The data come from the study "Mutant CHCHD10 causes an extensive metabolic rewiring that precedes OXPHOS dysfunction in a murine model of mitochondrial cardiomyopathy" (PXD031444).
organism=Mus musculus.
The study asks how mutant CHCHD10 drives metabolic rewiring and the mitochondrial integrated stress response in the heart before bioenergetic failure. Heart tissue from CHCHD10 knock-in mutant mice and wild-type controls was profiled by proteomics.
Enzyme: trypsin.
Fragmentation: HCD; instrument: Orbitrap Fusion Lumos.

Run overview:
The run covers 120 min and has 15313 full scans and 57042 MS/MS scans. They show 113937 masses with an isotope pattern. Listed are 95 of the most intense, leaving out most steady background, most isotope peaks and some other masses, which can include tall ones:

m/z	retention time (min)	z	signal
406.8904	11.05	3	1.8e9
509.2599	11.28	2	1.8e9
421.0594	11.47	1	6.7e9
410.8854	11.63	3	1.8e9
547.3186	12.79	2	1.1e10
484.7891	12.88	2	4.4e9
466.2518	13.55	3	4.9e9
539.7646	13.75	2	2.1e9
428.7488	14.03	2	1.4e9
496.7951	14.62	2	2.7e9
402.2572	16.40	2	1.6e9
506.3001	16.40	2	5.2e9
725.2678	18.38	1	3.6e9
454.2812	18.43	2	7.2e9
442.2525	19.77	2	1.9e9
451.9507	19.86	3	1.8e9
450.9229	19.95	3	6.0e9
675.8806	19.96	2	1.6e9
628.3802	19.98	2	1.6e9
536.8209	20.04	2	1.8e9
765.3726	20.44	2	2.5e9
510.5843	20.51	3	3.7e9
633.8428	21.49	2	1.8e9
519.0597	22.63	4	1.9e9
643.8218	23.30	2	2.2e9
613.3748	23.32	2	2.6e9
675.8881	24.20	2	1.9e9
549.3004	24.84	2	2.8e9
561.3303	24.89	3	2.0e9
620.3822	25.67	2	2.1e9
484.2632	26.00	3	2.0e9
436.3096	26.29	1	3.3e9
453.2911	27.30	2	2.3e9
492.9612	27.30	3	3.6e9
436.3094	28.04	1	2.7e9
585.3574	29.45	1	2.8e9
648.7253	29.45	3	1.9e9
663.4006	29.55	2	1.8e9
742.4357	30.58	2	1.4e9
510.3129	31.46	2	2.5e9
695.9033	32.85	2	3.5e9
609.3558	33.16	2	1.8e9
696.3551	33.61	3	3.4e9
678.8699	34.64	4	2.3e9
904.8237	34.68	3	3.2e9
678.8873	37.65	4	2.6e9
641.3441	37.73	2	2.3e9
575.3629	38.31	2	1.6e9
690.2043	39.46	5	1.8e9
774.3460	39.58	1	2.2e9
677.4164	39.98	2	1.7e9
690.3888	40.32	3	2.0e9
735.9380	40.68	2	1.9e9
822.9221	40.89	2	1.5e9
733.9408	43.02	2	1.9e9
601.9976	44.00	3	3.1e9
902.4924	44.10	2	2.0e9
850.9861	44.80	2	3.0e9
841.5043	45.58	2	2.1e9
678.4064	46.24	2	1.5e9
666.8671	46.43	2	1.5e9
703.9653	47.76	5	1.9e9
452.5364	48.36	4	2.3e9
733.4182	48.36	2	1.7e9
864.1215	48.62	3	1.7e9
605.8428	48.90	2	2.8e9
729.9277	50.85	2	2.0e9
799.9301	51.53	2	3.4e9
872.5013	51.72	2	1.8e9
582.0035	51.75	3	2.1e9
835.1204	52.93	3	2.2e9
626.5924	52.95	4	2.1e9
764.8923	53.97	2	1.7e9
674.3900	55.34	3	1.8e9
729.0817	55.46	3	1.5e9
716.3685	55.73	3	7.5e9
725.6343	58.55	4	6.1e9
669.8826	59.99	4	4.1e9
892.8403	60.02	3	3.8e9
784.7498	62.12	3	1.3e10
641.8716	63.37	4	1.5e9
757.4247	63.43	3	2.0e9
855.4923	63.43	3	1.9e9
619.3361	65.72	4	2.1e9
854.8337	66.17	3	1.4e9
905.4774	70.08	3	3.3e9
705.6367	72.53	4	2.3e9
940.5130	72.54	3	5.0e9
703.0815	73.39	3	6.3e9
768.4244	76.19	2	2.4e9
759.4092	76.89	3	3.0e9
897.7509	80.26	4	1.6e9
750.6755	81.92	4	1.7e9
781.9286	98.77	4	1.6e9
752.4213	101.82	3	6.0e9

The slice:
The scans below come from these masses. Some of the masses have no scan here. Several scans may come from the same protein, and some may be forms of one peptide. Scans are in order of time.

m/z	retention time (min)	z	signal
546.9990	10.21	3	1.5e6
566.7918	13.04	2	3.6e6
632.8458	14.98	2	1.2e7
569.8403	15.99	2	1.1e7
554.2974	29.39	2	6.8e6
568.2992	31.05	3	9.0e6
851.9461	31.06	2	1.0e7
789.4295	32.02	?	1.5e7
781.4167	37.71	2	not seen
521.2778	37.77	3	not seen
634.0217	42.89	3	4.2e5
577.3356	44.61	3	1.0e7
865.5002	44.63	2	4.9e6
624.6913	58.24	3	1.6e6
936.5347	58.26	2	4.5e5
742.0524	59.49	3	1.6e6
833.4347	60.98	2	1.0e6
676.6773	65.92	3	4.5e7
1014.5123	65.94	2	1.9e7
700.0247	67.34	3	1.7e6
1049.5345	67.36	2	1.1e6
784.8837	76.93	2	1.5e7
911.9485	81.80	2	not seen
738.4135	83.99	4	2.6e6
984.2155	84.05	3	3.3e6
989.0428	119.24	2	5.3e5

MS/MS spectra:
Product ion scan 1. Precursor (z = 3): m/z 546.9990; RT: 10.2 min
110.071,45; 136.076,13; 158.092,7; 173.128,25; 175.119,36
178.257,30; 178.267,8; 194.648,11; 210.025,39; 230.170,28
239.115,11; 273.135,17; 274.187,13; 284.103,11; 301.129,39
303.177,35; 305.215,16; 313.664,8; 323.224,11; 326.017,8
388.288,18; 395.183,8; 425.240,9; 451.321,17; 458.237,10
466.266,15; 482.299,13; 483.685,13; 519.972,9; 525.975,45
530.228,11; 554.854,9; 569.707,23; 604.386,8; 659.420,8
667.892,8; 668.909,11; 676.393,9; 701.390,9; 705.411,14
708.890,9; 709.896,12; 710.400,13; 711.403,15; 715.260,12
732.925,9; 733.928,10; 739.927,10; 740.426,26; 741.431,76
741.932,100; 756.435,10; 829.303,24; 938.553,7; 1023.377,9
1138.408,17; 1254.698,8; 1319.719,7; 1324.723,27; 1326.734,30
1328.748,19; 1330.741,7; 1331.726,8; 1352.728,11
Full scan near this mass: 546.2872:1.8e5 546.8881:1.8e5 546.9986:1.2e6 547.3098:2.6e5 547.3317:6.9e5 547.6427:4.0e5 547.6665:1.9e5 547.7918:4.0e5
Potential peptides:
- K[TMTpro]QDK[TMTpro]VEQR	low
- [TMTpro]-KQDK[TMTpro]VEQR	very low
Source protein: T-complex protein 1 subunit eta (Cct7, P80313), if the peptide is right
Assigned peaks for the leading candidate: y1 (175.12), y2 (303.18), whole tag (305.22), y5^2 (482.30), b6^2 (668.91), b3 (676.39), b4^2 (554.85), b5^2 (604.39), y1-NH3 (158.09)

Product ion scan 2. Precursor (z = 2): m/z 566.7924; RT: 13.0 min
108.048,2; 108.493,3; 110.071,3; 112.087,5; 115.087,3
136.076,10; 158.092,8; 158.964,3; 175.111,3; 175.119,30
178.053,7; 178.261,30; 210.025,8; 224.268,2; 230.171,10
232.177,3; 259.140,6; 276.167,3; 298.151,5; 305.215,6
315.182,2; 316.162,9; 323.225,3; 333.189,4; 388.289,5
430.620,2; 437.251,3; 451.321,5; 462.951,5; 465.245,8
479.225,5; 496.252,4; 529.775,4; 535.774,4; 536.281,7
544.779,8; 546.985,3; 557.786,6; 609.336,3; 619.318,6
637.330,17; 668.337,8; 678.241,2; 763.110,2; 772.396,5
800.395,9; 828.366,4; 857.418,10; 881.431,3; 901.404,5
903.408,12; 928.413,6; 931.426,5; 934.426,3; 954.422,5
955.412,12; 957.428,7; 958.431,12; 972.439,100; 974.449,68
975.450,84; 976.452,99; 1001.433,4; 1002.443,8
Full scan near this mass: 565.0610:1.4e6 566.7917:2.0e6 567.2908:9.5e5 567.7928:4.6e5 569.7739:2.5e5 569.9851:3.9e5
Potential peptides:
- [TMTpro]-C[Carbamidomethyl]ATYGTR	very high
Source protein: Transport and Golgi organization 2 homolog (Tango2, P54797)
Assigned peaks: y1 (175.12), b3 (637.33), imm. Y (136.08), b5 (857.42), y3-NH3 (316.16), b4 (800.40), b1 (465.25), y6 (668.34), y1-NH3 (158.09), b2 (536.28), parent-H2O^2 (557.79), b3-H2O (619.32), whole tag (305.22), y2-NH3 (259.14), a4 (772.40), y4-NH3 (479.23), imm. R-NH3 (112.09), y3 (333.19), y4 (496.25), a3 (609.34), y2 (276.17), a1 (437.25), y3-H2O (315.18)

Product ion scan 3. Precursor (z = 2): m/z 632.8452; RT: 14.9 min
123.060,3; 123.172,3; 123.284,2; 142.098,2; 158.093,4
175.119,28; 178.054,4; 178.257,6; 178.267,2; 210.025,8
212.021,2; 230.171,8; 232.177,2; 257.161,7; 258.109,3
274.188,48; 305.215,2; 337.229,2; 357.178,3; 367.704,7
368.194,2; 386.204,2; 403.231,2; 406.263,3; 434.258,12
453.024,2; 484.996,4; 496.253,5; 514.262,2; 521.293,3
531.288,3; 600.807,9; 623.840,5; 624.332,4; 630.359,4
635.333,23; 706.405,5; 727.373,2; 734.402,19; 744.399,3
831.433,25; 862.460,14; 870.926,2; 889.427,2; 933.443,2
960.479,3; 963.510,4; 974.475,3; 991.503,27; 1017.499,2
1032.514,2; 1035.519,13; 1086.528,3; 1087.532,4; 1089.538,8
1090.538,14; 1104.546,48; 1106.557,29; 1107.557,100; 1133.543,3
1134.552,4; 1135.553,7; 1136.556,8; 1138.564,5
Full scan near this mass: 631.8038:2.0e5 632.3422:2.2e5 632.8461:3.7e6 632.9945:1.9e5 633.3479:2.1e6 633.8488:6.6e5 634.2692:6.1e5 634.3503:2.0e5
Potential peptides:
- [TMTpro]-ESNVQEVR	very high
Source protein: Serine/threonine-protein phosphatase 2A catalytic subunit alpha isoform (Ppp2ca, P63330) (or a close relative)
Assigned peaks: y2 (274.19), y1 (175.12), b6 (991.50), y7 (831.43), b3 (635.33), b4 (734.40), b5 (862.46), b1 (434.26), y2-NH3 (257.16), a4 (706.41), parent-H2O^2 (623.84), y1-NH3 (158.09), parent-NH3^2 (624.33), y5 (630.36), a6 (963.51), internal-QE (258.11), b2 (521.29), y4 (531.29), y6 (744.40), a1 (406.26), b6-NH3 (974.48), internal-VQE (357.18), y3 (403.23), y6-NH3 (727.37), whole tag (305.22), y4-NH3 (514.26), y3-NH3 (386.20)

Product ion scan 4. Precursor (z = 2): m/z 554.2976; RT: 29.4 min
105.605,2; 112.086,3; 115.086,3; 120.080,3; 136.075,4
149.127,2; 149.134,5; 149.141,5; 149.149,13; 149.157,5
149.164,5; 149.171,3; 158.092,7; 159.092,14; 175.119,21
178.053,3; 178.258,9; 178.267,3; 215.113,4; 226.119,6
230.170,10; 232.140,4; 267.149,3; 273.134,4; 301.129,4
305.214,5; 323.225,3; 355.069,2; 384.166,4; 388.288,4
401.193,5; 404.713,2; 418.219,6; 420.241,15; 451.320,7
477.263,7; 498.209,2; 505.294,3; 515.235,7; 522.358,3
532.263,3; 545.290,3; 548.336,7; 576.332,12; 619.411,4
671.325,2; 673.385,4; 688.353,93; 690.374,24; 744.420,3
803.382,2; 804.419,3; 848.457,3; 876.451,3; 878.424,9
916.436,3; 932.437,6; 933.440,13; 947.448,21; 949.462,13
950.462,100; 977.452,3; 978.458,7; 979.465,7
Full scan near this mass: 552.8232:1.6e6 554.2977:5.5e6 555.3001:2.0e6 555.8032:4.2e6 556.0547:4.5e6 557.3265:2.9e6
Potential peptides:
- [TMTpro]-DGVNWGR	very high
Source protein: Bcl-2-like protein 1 (Bcl2l1, Q64373) (or a close relative)
Assigned peaks: y6 (688.35), b4 (690.37), y1 (175.12), b1 (420.24), imm. W (159.09), b3 (576.33), y4-NH3 (515.24), a3 (548.34), b2 (477.26), y1-NH3 (158.09), y3 (418.22), whole tag (305.21), y3-NH3 (401.19), y2-NH3 (215.11), internal-NW (301.13), y2 (232.14), internal-NW-CO (273.13), imm. R-NH3 (112.09), b5 (876.45), parent-H2O^2 (545.29), y4 (532.26), a5 (848.46), y6-NH3 (671.33)

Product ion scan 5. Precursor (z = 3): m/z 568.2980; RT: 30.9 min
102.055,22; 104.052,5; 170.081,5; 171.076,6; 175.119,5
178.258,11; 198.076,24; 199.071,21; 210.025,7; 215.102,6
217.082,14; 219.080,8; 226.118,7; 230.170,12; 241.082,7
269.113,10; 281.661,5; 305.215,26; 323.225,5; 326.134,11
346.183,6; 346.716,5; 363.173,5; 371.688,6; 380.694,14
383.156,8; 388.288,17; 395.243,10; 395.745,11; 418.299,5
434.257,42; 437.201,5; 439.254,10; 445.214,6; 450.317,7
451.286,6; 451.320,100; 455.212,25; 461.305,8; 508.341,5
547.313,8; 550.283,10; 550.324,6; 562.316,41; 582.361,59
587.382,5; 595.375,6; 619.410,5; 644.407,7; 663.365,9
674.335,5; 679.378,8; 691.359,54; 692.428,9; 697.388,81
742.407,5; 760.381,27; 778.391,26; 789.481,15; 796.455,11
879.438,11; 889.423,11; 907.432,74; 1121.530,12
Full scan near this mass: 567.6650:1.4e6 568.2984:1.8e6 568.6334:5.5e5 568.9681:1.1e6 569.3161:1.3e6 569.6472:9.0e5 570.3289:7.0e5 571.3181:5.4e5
Potential peptides:
- [TMTpro]-EQESEVDMK[TMTpro]	very high
Source protein: NADH dehydrogenase [ubiquinone] iron-sulfur protein 8, mitochondrial (Ndufs8, Q8K3J1)
Assigned peaks: y1 (451.32), y3 (697.39), b5 (907.43), y2 (582.36), b3 (691.36), b1 (434.26), b2 (562.32), b4-H2O (760.38), whole tag (305.22), b4 (778.39), imm. E (102.06), internal-ES-H2O (199.07), internal-ES (217.08), b7 (1121.53), a5 (879.44), b5-H2O (889.42), y4 (796.46), a3 (663.37), y3-H2O (679.38), internal-VD (215.10), imm. M (104.05), b3-NH3 (674.34)

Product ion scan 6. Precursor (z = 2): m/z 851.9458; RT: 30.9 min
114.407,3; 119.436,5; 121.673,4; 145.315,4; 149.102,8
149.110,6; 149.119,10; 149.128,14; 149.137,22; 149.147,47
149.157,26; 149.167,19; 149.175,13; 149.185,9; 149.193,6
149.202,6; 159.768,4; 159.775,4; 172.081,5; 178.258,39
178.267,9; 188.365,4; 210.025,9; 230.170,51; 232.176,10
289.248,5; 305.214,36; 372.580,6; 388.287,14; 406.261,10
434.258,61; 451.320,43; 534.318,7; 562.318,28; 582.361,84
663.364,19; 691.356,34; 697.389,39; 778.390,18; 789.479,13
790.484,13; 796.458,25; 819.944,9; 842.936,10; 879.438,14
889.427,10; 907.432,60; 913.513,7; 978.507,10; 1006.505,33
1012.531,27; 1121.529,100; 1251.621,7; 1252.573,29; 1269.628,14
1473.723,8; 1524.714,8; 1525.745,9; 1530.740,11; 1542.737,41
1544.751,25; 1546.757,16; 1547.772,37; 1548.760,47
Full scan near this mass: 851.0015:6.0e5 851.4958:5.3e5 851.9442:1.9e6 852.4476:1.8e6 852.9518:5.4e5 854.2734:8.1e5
Same neutral mass as scan 5, at another charge and at about the same time. Recurring here: scan 5's b3, b4, b5, b7, y1, y2, y3 and y4.
Potential peptides:
- [TMTpro]-EQESEVDMK[TMTpro]	very high
Source protein: NADH dehydrogenase [ubiquinone] iron-sulfur protein 8, mitochondrial (Ndufs8, Q8K3J1)
Assigned peaks: b7 (1121.53), y2 (582.36), b1 (434.26), b5 (907.43), y1 (451.32), y3 (697.39), whole tag (305.21), b3 (691.36), b6 (1006.51), b8 (1252.57), b2 (562.32), y6 (1012.53), y4 (796.46), a3 (663.36), b4 (778.39), a5 (879.44), y8 (1269.63), parent-H2O^2 (842.94), a1 (406.26), b5-H2O (889.43), a6 (978.51), y8-H2O (1251.62), a2 (534.32)

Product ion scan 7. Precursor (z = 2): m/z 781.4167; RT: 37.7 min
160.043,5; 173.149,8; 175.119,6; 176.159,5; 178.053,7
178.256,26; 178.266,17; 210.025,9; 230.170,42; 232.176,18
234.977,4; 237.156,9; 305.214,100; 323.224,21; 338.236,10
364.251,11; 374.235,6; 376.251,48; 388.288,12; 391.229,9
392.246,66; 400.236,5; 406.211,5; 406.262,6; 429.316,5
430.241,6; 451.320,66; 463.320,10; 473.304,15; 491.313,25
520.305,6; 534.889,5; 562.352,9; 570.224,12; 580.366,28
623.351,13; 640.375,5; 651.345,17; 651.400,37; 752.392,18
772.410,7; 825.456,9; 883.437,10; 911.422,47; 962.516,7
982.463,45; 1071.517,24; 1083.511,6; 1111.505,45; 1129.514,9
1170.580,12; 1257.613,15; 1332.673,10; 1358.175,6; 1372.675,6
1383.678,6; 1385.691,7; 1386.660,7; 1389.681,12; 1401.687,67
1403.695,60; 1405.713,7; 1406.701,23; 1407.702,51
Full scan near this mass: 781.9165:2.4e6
Potential peptides:
- [TMTpro]-SVC[Carbamidomethyl]EMAEK[TMTpro]	very high
Source protein: Perilipin-2 (Plin2, P43883)
Assigned peaks: whole tag (305.21), y1 (451.32), b1 (392.25), b5 (911.42), b6 (982.46), b7 (1111.51), y3 (651.40), y2 (580.37), b2 (491.31), y6 (1071.52), b3 (651.35), b2-H2O (473.30), a3 (623.35), y7 (1170.58), a1 (364.25), a2 (463.32), a5 (883.44), y2-H2O (562.35), parent-H2O^2 (772.41), a7 (1083.51)

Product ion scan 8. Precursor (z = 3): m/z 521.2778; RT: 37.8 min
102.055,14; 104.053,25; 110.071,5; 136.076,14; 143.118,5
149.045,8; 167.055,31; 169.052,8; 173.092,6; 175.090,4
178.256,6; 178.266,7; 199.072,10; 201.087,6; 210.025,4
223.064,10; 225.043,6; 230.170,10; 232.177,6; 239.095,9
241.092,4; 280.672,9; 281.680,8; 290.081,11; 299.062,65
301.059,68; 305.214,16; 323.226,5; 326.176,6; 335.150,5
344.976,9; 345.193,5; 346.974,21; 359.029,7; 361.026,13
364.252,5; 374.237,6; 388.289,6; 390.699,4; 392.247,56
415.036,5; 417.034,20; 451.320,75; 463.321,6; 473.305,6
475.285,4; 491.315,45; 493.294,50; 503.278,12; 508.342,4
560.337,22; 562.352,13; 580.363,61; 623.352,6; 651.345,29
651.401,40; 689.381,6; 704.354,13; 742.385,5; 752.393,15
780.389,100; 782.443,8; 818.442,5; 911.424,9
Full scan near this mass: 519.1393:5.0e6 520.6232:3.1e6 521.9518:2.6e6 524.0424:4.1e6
Same neutral mass as scan 7, in a different charge state and at about the same time. Shared peaks include that scan's b1, b2, b3, b5, y1, y2 and y3.
Potential peptides:
- [TMTpro]-SVC[Carbamidomethyl]EMAEK[TMTpro]	very high
Source protein: Perilipin-2 (Plin2, P43883)
Assigned peaks: b4 (780.39), y1 (451.32), y2 (580.36), b1 (392.25), b2 (491.32), y3 (651.40), b3 (651.35), imm. M (104.05), whole tag (305.21), a4 (752.39), imm. E (102.06), y2-H2O (562.35), internal-C[Carbamidomethyl]E (290.08), b5 (911.42), y2-H2O^2 (281.68), y4 (782.44), internal-AE-CO (173.09), a2 (463.32), b2-H2O (473.31), a3 (623.35), internal-AE (201.09), a1 (364.25)

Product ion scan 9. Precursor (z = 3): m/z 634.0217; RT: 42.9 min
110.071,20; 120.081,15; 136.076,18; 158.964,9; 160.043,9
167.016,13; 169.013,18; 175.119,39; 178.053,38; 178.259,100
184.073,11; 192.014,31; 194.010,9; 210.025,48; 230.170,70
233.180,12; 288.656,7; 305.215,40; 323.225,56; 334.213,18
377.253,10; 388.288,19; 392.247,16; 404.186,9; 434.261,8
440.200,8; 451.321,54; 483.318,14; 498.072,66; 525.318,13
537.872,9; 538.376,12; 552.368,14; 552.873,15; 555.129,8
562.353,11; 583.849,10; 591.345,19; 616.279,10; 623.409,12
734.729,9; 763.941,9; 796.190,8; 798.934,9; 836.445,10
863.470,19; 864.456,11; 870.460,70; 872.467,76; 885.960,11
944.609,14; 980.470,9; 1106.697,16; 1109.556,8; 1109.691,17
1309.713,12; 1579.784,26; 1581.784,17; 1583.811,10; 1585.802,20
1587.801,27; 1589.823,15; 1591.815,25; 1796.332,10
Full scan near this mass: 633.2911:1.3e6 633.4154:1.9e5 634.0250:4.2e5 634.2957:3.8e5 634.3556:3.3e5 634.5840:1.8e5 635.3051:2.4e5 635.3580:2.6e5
Potential peptides:
- [TMTpro]-SQAMEELK[TMTpro]AER	high
Source protein: RNA polymerase-associated protein RTF1 homolog (Rtf1, A2AQ19)
Assigned peaks: whole tag (305.22), y1 (175.12), b10^2 (863.47), b3 (591.35), b1 (392.25), y6^2 (525.32), y8 (1309.71), b6 (980.47)

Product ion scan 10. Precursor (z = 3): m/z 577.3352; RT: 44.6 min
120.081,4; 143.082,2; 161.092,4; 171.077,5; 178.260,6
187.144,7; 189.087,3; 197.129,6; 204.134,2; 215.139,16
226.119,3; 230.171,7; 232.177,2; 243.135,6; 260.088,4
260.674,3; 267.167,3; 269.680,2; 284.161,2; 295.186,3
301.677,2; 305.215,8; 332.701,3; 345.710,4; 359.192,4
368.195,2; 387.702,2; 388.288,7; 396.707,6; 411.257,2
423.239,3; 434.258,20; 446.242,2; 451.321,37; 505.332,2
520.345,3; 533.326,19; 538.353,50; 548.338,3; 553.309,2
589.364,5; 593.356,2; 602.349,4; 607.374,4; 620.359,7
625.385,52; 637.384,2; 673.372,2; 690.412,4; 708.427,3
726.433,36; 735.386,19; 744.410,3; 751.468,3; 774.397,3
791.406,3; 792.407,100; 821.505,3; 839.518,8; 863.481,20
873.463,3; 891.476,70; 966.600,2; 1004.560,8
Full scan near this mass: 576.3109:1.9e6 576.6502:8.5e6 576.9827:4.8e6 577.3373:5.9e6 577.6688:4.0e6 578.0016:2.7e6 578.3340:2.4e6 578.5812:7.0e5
Potential peptides:
- [TMTpro]-EVSDGVLTSSK[TMTpro]	very high
Source protein: Perilipin-2 (Plin2, P43883)
Assigned peaks: b5 (792.41), b6 (891.48), y3 (625.39), y2 (538.35), y1 (451.32), y4 (726.43), b1 (434.26), a6 (863.48), b4 (735.39), b2 (533.33), internal-LT (215.14), whole tag (305.22), y5 (839.52), b7 (1004.56), b3 (620.36), internal-LT-CO (187.14), internal-LT-H2O (197.13), internal-TS-H2O (171.08), internal-TS-CO (161.09), y3-H2O (607.37), b3-H2O (602.35), internal-SDG (260.09), y5-H2O (821.51), b6-H2O (873.46), internal-TS (189.09), b5-H2O (774.40), y4-H2O (708.43), y2-H2O^2 (260.67), y2-H2O (520.35), y2^2 (269.68), a2 (505.33), y5-H2O^2 (411.26)

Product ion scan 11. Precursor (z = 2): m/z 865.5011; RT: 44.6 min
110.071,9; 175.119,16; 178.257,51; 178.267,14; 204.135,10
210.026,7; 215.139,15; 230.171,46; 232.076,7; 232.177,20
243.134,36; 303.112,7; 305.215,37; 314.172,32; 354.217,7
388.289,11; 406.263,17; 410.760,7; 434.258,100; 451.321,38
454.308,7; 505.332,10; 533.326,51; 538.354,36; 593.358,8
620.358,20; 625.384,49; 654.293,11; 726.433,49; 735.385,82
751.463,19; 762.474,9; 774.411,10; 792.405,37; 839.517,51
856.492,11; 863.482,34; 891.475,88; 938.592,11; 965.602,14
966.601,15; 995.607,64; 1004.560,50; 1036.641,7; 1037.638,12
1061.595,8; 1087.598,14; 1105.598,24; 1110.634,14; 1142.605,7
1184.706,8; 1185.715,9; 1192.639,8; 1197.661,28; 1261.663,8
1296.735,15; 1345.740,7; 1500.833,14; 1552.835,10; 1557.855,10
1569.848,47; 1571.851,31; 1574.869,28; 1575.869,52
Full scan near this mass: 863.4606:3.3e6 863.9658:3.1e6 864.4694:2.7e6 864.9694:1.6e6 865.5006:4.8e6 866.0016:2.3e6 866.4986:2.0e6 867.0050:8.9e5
The same neutral mass as scan 10, at another charge and at about the same time. The peaks in common include that scan's b5, b6, b7, y1, y2, y3, y4 and y5.
Potential peptides:
- [TMTpro]-EVSDGVLTSSK[TMTpro]	very high
Source protein: Perilipin-2 (Plin2, P43883)
Assigned peaks: b1 (434.26), b6 (891.48), b4 (735.39), y7 (995.61), b2 (533.33), y5 (839.52), b7 (1004.56), y4 (726.43), y3 (625.38), y1 (451.32), b5 (792.41), whole tag (305.22), y2 (538.35), a6 (863.48), y9 (1197.66), b8 (1105.60), b3 (620.36), a1 (406.26), internal-LT (215.14), y10 (1296.74), b8-H2O (1087.60), y8 (1110.63), parent-H2O^2 (856.49), y6 (938.59), a2 (505.33), b9 (1192.64), b10-H2O (1261.66)

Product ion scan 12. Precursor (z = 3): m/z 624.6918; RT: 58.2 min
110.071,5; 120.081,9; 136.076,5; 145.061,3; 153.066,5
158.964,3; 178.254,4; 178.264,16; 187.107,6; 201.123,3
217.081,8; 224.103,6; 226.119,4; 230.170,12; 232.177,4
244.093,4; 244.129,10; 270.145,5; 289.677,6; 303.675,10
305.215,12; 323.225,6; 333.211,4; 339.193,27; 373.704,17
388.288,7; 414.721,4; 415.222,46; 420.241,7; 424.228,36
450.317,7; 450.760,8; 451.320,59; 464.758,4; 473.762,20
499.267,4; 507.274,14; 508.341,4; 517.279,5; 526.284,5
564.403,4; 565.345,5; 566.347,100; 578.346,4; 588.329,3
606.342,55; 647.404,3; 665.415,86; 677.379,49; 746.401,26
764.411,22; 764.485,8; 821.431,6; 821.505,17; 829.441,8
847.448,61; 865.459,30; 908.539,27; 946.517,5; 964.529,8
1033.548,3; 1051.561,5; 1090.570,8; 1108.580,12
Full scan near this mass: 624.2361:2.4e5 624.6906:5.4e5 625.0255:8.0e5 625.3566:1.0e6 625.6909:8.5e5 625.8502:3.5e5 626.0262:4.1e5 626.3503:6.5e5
Potential peptides:
- [TMTpro]-DSVASTVSGVVDK[TMTpro]	very high
Source protein: Perilipin-2 (Plin2, P43883)
Assigned peaks: y2 (566.35), y3 (665.42), b6-H2O (847.45), y1 (451.32), b3 (606.34), b4 (677.38), b6 (865.46), y6 (908.54), b5-H2O (746.40), b5 (764.41), y5 (821.51), b2 (507.27), whole tag (305.22), b9 (1108.58), internal-VSG (244.13), b7 (964.53), y4 (764.49), b9-H2O (1090.57), b1 (420.24), internal-SV (187.11), b7-H2O (946.52), b8 (1051.56), internal-VSG-H2O (226.12), a3 (578.35), y3^2 (333.21), b3-H2O (588.33), internal-TV (201.12), internal-SG (145.06), b8-H2O (1033.55), y3-H2O (647.40)

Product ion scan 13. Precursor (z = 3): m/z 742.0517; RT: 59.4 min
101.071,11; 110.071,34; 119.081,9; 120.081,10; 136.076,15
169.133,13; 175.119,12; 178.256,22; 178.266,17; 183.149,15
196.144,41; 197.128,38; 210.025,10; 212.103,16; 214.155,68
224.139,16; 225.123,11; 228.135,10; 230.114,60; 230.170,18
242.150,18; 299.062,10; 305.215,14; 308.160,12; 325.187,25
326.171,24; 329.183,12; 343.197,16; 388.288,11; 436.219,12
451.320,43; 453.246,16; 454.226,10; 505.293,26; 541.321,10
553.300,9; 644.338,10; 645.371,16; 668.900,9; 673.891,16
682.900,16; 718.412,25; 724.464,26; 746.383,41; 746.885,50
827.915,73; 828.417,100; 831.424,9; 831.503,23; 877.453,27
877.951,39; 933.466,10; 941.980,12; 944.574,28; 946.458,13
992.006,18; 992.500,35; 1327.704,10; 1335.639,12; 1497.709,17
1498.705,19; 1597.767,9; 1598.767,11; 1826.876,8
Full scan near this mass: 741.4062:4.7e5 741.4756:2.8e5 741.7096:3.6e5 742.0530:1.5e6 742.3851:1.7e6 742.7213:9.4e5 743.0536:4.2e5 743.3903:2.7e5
Potential peptides:
- QITQVYGFYDEC[Carbamidomethyl]LRK[TMTpro]	very high
Source protein: Serine/threonine-protein phosphatase 2A catalytic subunit alpha isoform (Ppp2ca, P63330) (or a close relative)
Assigned peaks: y10^2+i (828.42), y10^2 (827.92), a2 (214.16), y9^2+i (746.89), y1 (451.32), y9^2 (746.38), y11^2+i (877.95), y13^2+i (992.50), y11^2 (877.45), y5^2 (505.29), b3-H2O (325.19), b3-NH3 (326.17), y13^2 (992.01), b2 (242.15), b3 (343.20), b2-H2O (224.14), b4-H2O (453.25), imm. Y (136.08), whole tag (305.22), internal-TQV (329.18), a1 (101.07), b2-NH3 (225.12), imm. F (120.08), b4-NH3 (454.23), y7^2 (644.34), b5-NH3 (553.30)

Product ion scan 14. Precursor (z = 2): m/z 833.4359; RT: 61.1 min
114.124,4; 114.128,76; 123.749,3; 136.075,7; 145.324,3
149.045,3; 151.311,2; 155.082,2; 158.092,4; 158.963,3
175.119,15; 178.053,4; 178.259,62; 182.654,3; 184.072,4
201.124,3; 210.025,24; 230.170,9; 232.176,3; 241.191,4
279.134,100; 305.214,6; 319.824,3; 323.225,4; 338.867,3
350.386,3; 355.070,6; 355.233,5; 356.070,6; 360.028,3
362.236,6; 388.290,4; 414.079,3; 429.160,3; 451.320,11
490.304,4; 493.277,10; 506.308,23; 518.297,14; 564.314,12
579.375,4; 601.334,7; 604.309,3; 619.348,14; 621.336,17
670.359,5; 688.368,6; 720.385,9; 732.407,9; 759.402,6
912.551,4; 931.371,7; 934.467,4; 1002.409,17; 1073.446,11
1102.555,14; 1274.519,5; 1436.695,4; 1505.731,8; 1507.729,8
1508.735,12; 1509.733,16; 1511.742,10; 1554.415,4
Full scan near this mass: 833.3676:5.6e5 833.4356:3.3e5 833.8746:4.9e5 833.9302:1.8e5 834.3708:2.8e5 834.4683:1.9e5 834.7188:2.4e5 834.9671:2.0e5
Potential peptides:
- [TMTpro]-GMAPAPTDDLFAR	very high
Source protein: Signal-induced proliferation-associated protein 1 (Sipa1, P46062)
Assigned peaks: y4 (506.31), y5 (621.34), y1 (175.12), y10 (1102.56), b3 (564.31), b2 (493.28), b5 (732.41), b1 (362.24), whole tag (305.21), y1-NH3 (158.09), y8 (934.47), y5-NH3 (604.31)

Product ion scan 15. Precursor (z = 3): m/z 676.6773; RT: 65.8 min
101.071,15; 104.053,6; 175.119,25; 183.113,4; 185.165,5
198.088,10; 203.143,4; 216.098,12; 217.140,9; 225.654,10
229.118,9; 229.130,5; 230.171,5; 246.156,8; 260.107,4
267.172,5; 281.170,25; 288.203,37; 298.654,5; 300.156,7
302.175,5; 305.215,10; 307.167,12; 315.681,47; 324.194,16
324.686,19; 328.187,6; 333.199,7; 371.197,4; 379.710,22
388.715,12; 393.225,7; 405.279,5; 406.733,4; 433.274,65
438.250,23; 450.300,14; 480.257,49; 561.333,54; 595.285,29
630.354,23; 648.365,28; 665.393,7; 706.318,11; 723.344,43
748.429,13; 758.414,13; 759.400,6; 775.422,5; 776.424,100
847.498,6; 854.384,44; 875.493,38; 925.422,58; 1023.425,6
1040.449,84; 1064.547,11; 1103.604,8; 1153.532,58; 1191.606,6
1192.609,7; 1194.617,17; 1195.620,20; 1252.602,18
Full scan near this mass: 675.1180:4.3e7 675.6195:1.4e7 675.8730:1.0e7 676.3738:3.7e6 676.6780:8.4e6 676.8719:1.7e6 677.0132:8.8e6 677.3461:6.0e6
Potential peptides:
- [TMTpro]-QQSQVLDAMQDSFAR	very high
Source protein: Clusterin (Clu, Q06890)
Assigned peaks: b4 (776.42), y9 (1040.45), b1 (433.27), y8 (925.42), y10 (1153.53), b2 (561.33), y4 (480.26), y7 (854.38), y6 (723.34), b5 (875.49), y5 (595.29), b3 (648.37), y1 (175.12), b3-H2O (630.35), y11 (1252.60), imm. Q (101.07), b4-H2O (758.41), a4 (748.43), internal-QS (216.10), y6-NH3 (706.32), whole tag (305.22), internal-QS-H2O (198.09), internal-LD (229.12), b7 (1103.60), y2 (246.16), internal-LDA (300.16), y3 (393.23), y9-NH3 (1023.43), internal-VLD (328.19), a5 (847.50), b4-NH3 (759.40), imm. M (104.05), a1 (405.28), y2-NH3 (229.13), internal-MQ (260.11)

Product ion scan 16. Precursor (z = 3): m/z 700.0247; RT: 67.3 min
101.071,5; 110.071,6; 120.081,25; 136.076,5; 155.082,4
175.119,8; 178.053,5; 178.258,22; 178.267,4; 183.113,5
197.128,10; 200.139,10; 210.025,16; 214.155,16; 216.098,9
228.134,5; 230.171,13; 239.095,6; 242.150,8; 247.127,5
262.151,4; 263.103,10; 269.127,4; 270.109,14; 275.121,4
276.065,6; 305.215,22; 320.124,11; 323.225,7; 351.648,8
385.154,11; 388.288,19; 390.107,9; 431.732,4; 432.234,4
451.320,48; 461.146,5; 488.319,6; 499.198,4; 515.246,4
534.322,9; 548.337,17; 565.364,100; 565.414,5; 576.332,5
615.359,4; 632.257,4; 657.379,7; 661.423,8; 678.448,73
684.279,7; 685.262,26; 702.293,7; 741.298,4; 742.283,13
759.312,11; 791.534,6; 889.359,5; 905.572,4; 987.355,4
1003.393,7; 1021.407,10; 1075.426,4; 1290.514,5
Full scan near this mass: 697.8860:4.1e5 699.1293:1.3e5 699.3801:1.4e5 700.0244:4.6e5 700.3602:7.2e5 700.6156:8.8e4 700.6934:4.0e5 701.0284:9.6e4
Potential peptides:
- QLC[Carbamidomethyl]DNAGFDATNILNK[TMTpro]	very high
Source protein: T-complex protein 1 subunit eta (Cct7, P80313)
Assigned peaks: y2 (565.36), y3 (678.45), y1 (451.32), b6-NH3 (685.26), imm. F (120.08), whole tag (305.22), y2-NH3 (548.34), a2 (214.16), b7-NH3 (742.28), internal-GFD (320.12), b3-NH3 (385.15), b7 (759.31), b9 (1021.41), internal-NI-CO (200.14), internal-FD (263.10), internal-TN (216.10), internal-C[Carbamidomethyl]DN (390.11), b2 (242.15), y3-NH3 (661.42), b9-H2O (1003.39), b6 (702.29), b6-H2O (684.28), internal-C[Carbamidomethyl]D (276.07), y4 (791.53), internal-C[Carbamidomethyl]DNA (461.15), b12-NH3 (1290.51), b8-NH3 (889.36), internal-NI (228.13), a1 (101.07), y5 (905.57), b7-H2O (741.30), b4-H2O (499.20), b10-NH3 (1075.43)

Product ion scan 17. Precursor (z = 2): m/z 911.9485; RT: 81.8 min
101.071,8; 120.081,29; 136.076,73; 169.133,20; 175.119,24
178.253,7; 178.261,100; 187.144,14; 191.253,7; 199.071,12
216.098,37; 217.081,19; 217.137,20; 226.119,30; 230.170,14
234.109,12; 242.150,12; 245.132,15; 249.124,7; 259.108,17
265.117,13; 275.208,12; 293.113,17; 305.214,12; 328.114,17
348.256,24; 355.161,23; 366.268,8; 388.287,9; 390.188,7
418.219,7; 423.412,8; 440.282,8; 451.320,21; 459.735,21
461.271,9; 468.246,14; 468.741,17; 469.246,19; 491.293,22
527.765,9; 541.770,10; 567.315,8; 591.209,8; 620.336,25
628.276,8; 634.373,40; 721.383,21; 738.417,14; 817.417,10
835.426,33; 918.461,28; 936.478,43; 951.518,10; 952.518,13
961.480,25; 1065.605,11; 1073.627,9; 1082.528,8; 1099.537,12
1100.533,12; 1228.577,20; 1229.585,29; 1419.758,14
Potential peptides:
- [TMTpro]-WETNTYEFTLQS	very high
Source protein: Transport and Golgi organization 2 homolog (Tango2, P54797)
Assigned peaks: imm. Y (136.08), b5 (936.48), y2-H2O (216.10), b4 (835.43), imm. F (120.08), b7+i (1229.59), b5-H2O (918.46), b2 (620.34), b1 (491.29), b3 (721.38), b7 (1228.58), y2-NH3 (217.08), b6+i (1100.53), b6 (1099.54), y2 (234.11), whole tag (305.21), b4-H2O (817.42), imm. Q (101.07)

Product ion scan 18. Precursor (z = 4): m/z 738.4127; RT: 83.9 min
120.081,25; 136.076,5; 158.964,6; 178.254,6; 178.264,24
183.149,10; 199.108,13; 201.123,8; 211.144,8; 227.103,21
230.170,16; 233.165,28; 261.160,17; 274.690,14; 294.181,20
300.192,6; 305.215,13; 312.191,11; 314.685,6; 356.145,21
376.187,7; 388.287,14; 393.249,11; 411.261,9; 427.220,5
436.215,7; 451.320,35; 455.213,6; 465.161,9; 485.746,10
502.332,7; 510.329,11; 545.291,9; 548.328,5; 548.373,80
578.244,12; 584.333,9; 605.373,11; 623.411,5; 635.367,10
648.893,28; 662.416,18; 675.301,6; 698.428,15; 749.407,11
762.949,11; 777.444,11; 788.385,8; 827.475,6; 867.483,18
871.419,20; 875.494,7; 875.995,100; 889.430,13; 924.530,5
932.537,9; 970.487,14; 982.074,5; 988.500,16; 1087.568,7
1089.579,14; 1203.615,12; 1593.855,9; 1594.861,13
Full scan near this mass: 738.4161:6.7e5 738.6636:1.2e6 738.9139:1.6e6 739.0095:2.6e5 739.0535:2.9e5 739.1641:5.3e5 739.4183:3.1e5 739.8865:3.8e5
Potential peptides:
- LFDSDPITVVLPEEVSK[TMTpro]DNPK[TMTpro]	very high
Source protein: Clusterin (Clu, Q06890)
Assigned peaks: y10^2 (876.00), y2 (548.37), y1 (451.32), a2 (233.17), y6^2 (648.89), imm. F (120.08), internal-PEE (356.15), internal-PE (227.10), b8-H2O (871.42), internal-PIT-H2O (294.18), y3 (662.42), y10-NH3^2 (867.48), b2 (261.16), b9 (988.50), y7^2 (698.43), b9-H2O (970.49), y2^2 (274.69), b8 (889.43), internal-PE-CO (199.11), whole tag (305.22), b5 (578.24), y8^2 (762.95), y5^2 (605.37), internal-SK[TMTpro]DN (749.41), y4 (777.44), internal-PITVV (510.33), internal-PIT (312.19), internal-SK[TMTpro]D (635.37), internal-PI-CO (183.15), internal-PITV (411.26), y10^3 (584.33), internal-FDSD (465.16), y11^2 (932.54), b7 (788.39), internal-TV (201.12), internal-PI (211.14), b3 (376.19), b10 (1087.57), y9^2 (827.48), internal-TVV (300.19), b6 (675.30), internal-PEEV (455.21), y12^2 (982.07), internal-PITVVL (623.41), internal-DPIT (427.22)

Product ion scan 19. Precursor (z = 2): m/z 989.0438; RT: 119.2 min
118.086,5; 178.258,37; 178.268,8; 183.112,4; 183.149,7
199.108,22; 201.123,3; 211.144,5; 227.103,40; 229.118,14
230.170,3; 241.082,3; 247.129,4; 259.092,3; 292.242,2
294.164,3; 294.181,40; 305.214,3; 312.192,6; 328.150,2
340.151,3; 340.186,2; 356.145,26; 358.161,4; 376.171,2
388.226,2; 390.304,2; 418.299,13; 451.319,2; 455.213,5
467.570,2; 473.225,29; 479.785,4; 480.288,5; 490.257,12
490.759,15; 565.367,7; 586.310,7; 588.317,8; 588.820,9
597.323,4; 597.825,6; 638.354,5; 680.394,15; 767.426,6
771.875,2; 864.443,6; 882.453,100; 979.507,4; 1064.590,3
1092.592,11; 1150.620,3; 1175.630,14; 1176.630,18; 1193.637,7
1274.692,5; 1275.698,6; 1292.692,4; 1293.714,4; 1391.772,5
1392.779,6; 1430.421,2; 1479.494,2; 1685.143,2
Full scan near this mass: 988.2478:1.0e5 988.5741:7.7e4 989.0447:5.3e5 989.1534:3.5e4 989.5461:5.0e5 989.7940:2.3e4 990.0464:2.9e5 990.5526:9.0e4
Potential peptides:
- [TMTpro]-LFDSDPITVVLPEEV	very high
Source protein: Clusterin (Clu, Q06890)
Assigned peaks: b5 (882.45), internal-PE (227.10), internal-PIT-H2O (294.18), y4 (473.23), internal-PEE (356.15), internal-PE-CO (199.11), b8-H2O+i (1176.63), b3 (680.39), y2-H2O (229.12), b8-H2O (1175.63), b1 (418.30), b7 (1092.59), b8 (1193.64), b2 (565.37), internal-PI-CO (183.15), y5 (586.31), b10+i (1392.78), b9-H2O+i (1275.70), internal-PIT (312.19), b4 (767.43), b5-H2O (864.44), y4-H2O (455.21), b9-H2O (1274.69), internal-PI (211.14), y1 (118.09), b10 (1391.77), internal-TV-H2O (183.11), y2 (247.13), y3-H2O (358.16), b6 (979.51), whole tag (305.21), a7 (1064.59), internal-TV (201.12), internal-EE-H2O (241.08), internal-EE (259.09), y3 (376.17), a1 (390.30), internal-LPE (340.19)

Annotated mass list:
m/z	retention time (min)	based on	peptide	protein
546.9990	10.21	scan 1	K[TMTpro]QDK[TMTpro]VEQR (only a guess)	Cct7, if the peptide is right
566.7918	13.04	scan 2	[TMTpro]-C[Carbamidomethyl]ATYGTR	Tango2
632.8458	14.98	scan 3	[TMTpro]-ESNVQEVR	Ppp2ca (or a close relative)
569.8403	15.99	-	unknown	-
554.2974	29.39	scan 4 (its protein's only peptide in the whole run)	[TMTpro]-DGVNWGR	Bcl2l1 (or a close relative) (rests on one peptide)
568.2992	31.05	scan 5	[TMTpro]-EQESEVDMK[TMTpro]	Ndufs8
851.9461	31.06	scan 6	[TMTpro]-EQESEVDMK[TMTpro]	Ndufs8
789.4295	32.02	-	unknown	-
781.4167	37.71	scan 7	[TMTpro]-SVC[Carbamidomethyl]EMAEK[TMTpro]	Plin2
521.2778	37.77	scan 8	[TMTpro]-SVC[Carbamidomethyl]EMAEK[TMTpro]	Plin2
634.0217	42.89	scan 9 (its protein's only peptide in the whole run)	[TMTpro]-SQAMEELK[TMTpro]AER	Rtf1 (rests on one peptide)
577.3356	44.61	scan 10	[TMTpro]-EVSDGVLTSSK[TMTpro]	Plin2
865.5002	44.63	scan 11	[TMTpro]-EVSDGVLTSSK[TMTpro]	Plin2
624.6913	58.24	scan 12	[TMTpro]-DSVASTVSGVVDK[TMTpro]	Plin2
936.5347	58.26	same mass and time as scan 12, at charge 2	[TMTpro]-DSVASTVSGVVDK[TMTpro]	Plin2
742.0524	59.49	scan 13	QITQVYGFYDEC[Carbamidomethyl]LRK[TMTpro]	Ppp2ca (or a close relative)
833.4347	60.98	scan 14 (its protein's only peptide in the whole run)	[TMTpro]-GMAPAPTDDLFAR	Sipa1 (rests on one peptide)
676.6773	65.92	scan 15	[TMTpro]-QQSQVLDAMQDSFAR	Clu
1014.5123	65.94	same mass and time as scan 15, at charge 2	[TMTpro]-QQSQVLDAMQDSFAR	Clu
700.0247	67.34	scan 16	QLC[Carbamidomethyl]DNAGFDATNILNK[TMTpro]	Cct7
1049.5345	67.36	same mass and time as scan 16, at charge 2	QLC[Carbamidomethyl]DNAGFDATNILNK[TMTpro]	Cct7
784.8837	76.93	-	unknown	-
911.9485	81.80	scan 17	[TMTpro]-WETNTYEFTLQS	Tango2
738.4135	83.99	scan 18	LFDSDPITVVLPEEVSK[TMTpro]DNPK[TMTpro]	Clu
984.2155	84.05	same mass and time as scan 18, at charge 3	LFDSDPITVVLPEEVSK[TMTpro]DNPK[TMTpro]	Clu
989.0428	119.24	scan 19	[TMTpro]-LFDSDPITVVLPEEV	Clu

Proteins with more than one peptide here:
- Scans 2 and 17: 2 peptides of Transport and Golgi organization 2 homolog (Tango2, P54797). These scans cover residues 231-237 and 265-276 of its 276 residues.
- Scans 3 and 13: 2 peptides of Serine/threonine-protein phosphatase 2A catalytic subunit alpha isoform (Ppp2ca, P63330). These scans cover residues 42-49 and 122-136 of its 309 residues. Each could also come from a close relative.
- Scans 7, 8, 10, 11 and 12: 3 peptides of Perilipin-2 (Plin2, P43883). These scans cover residues 45-52, 128-140 and 363-373 of its 425 residues.
- Scans 15, 18 and 19: 3 peptides of Clusterin (Clu, Q06890). These scans cover residues 167-181 and 408-428 of its 448 residues.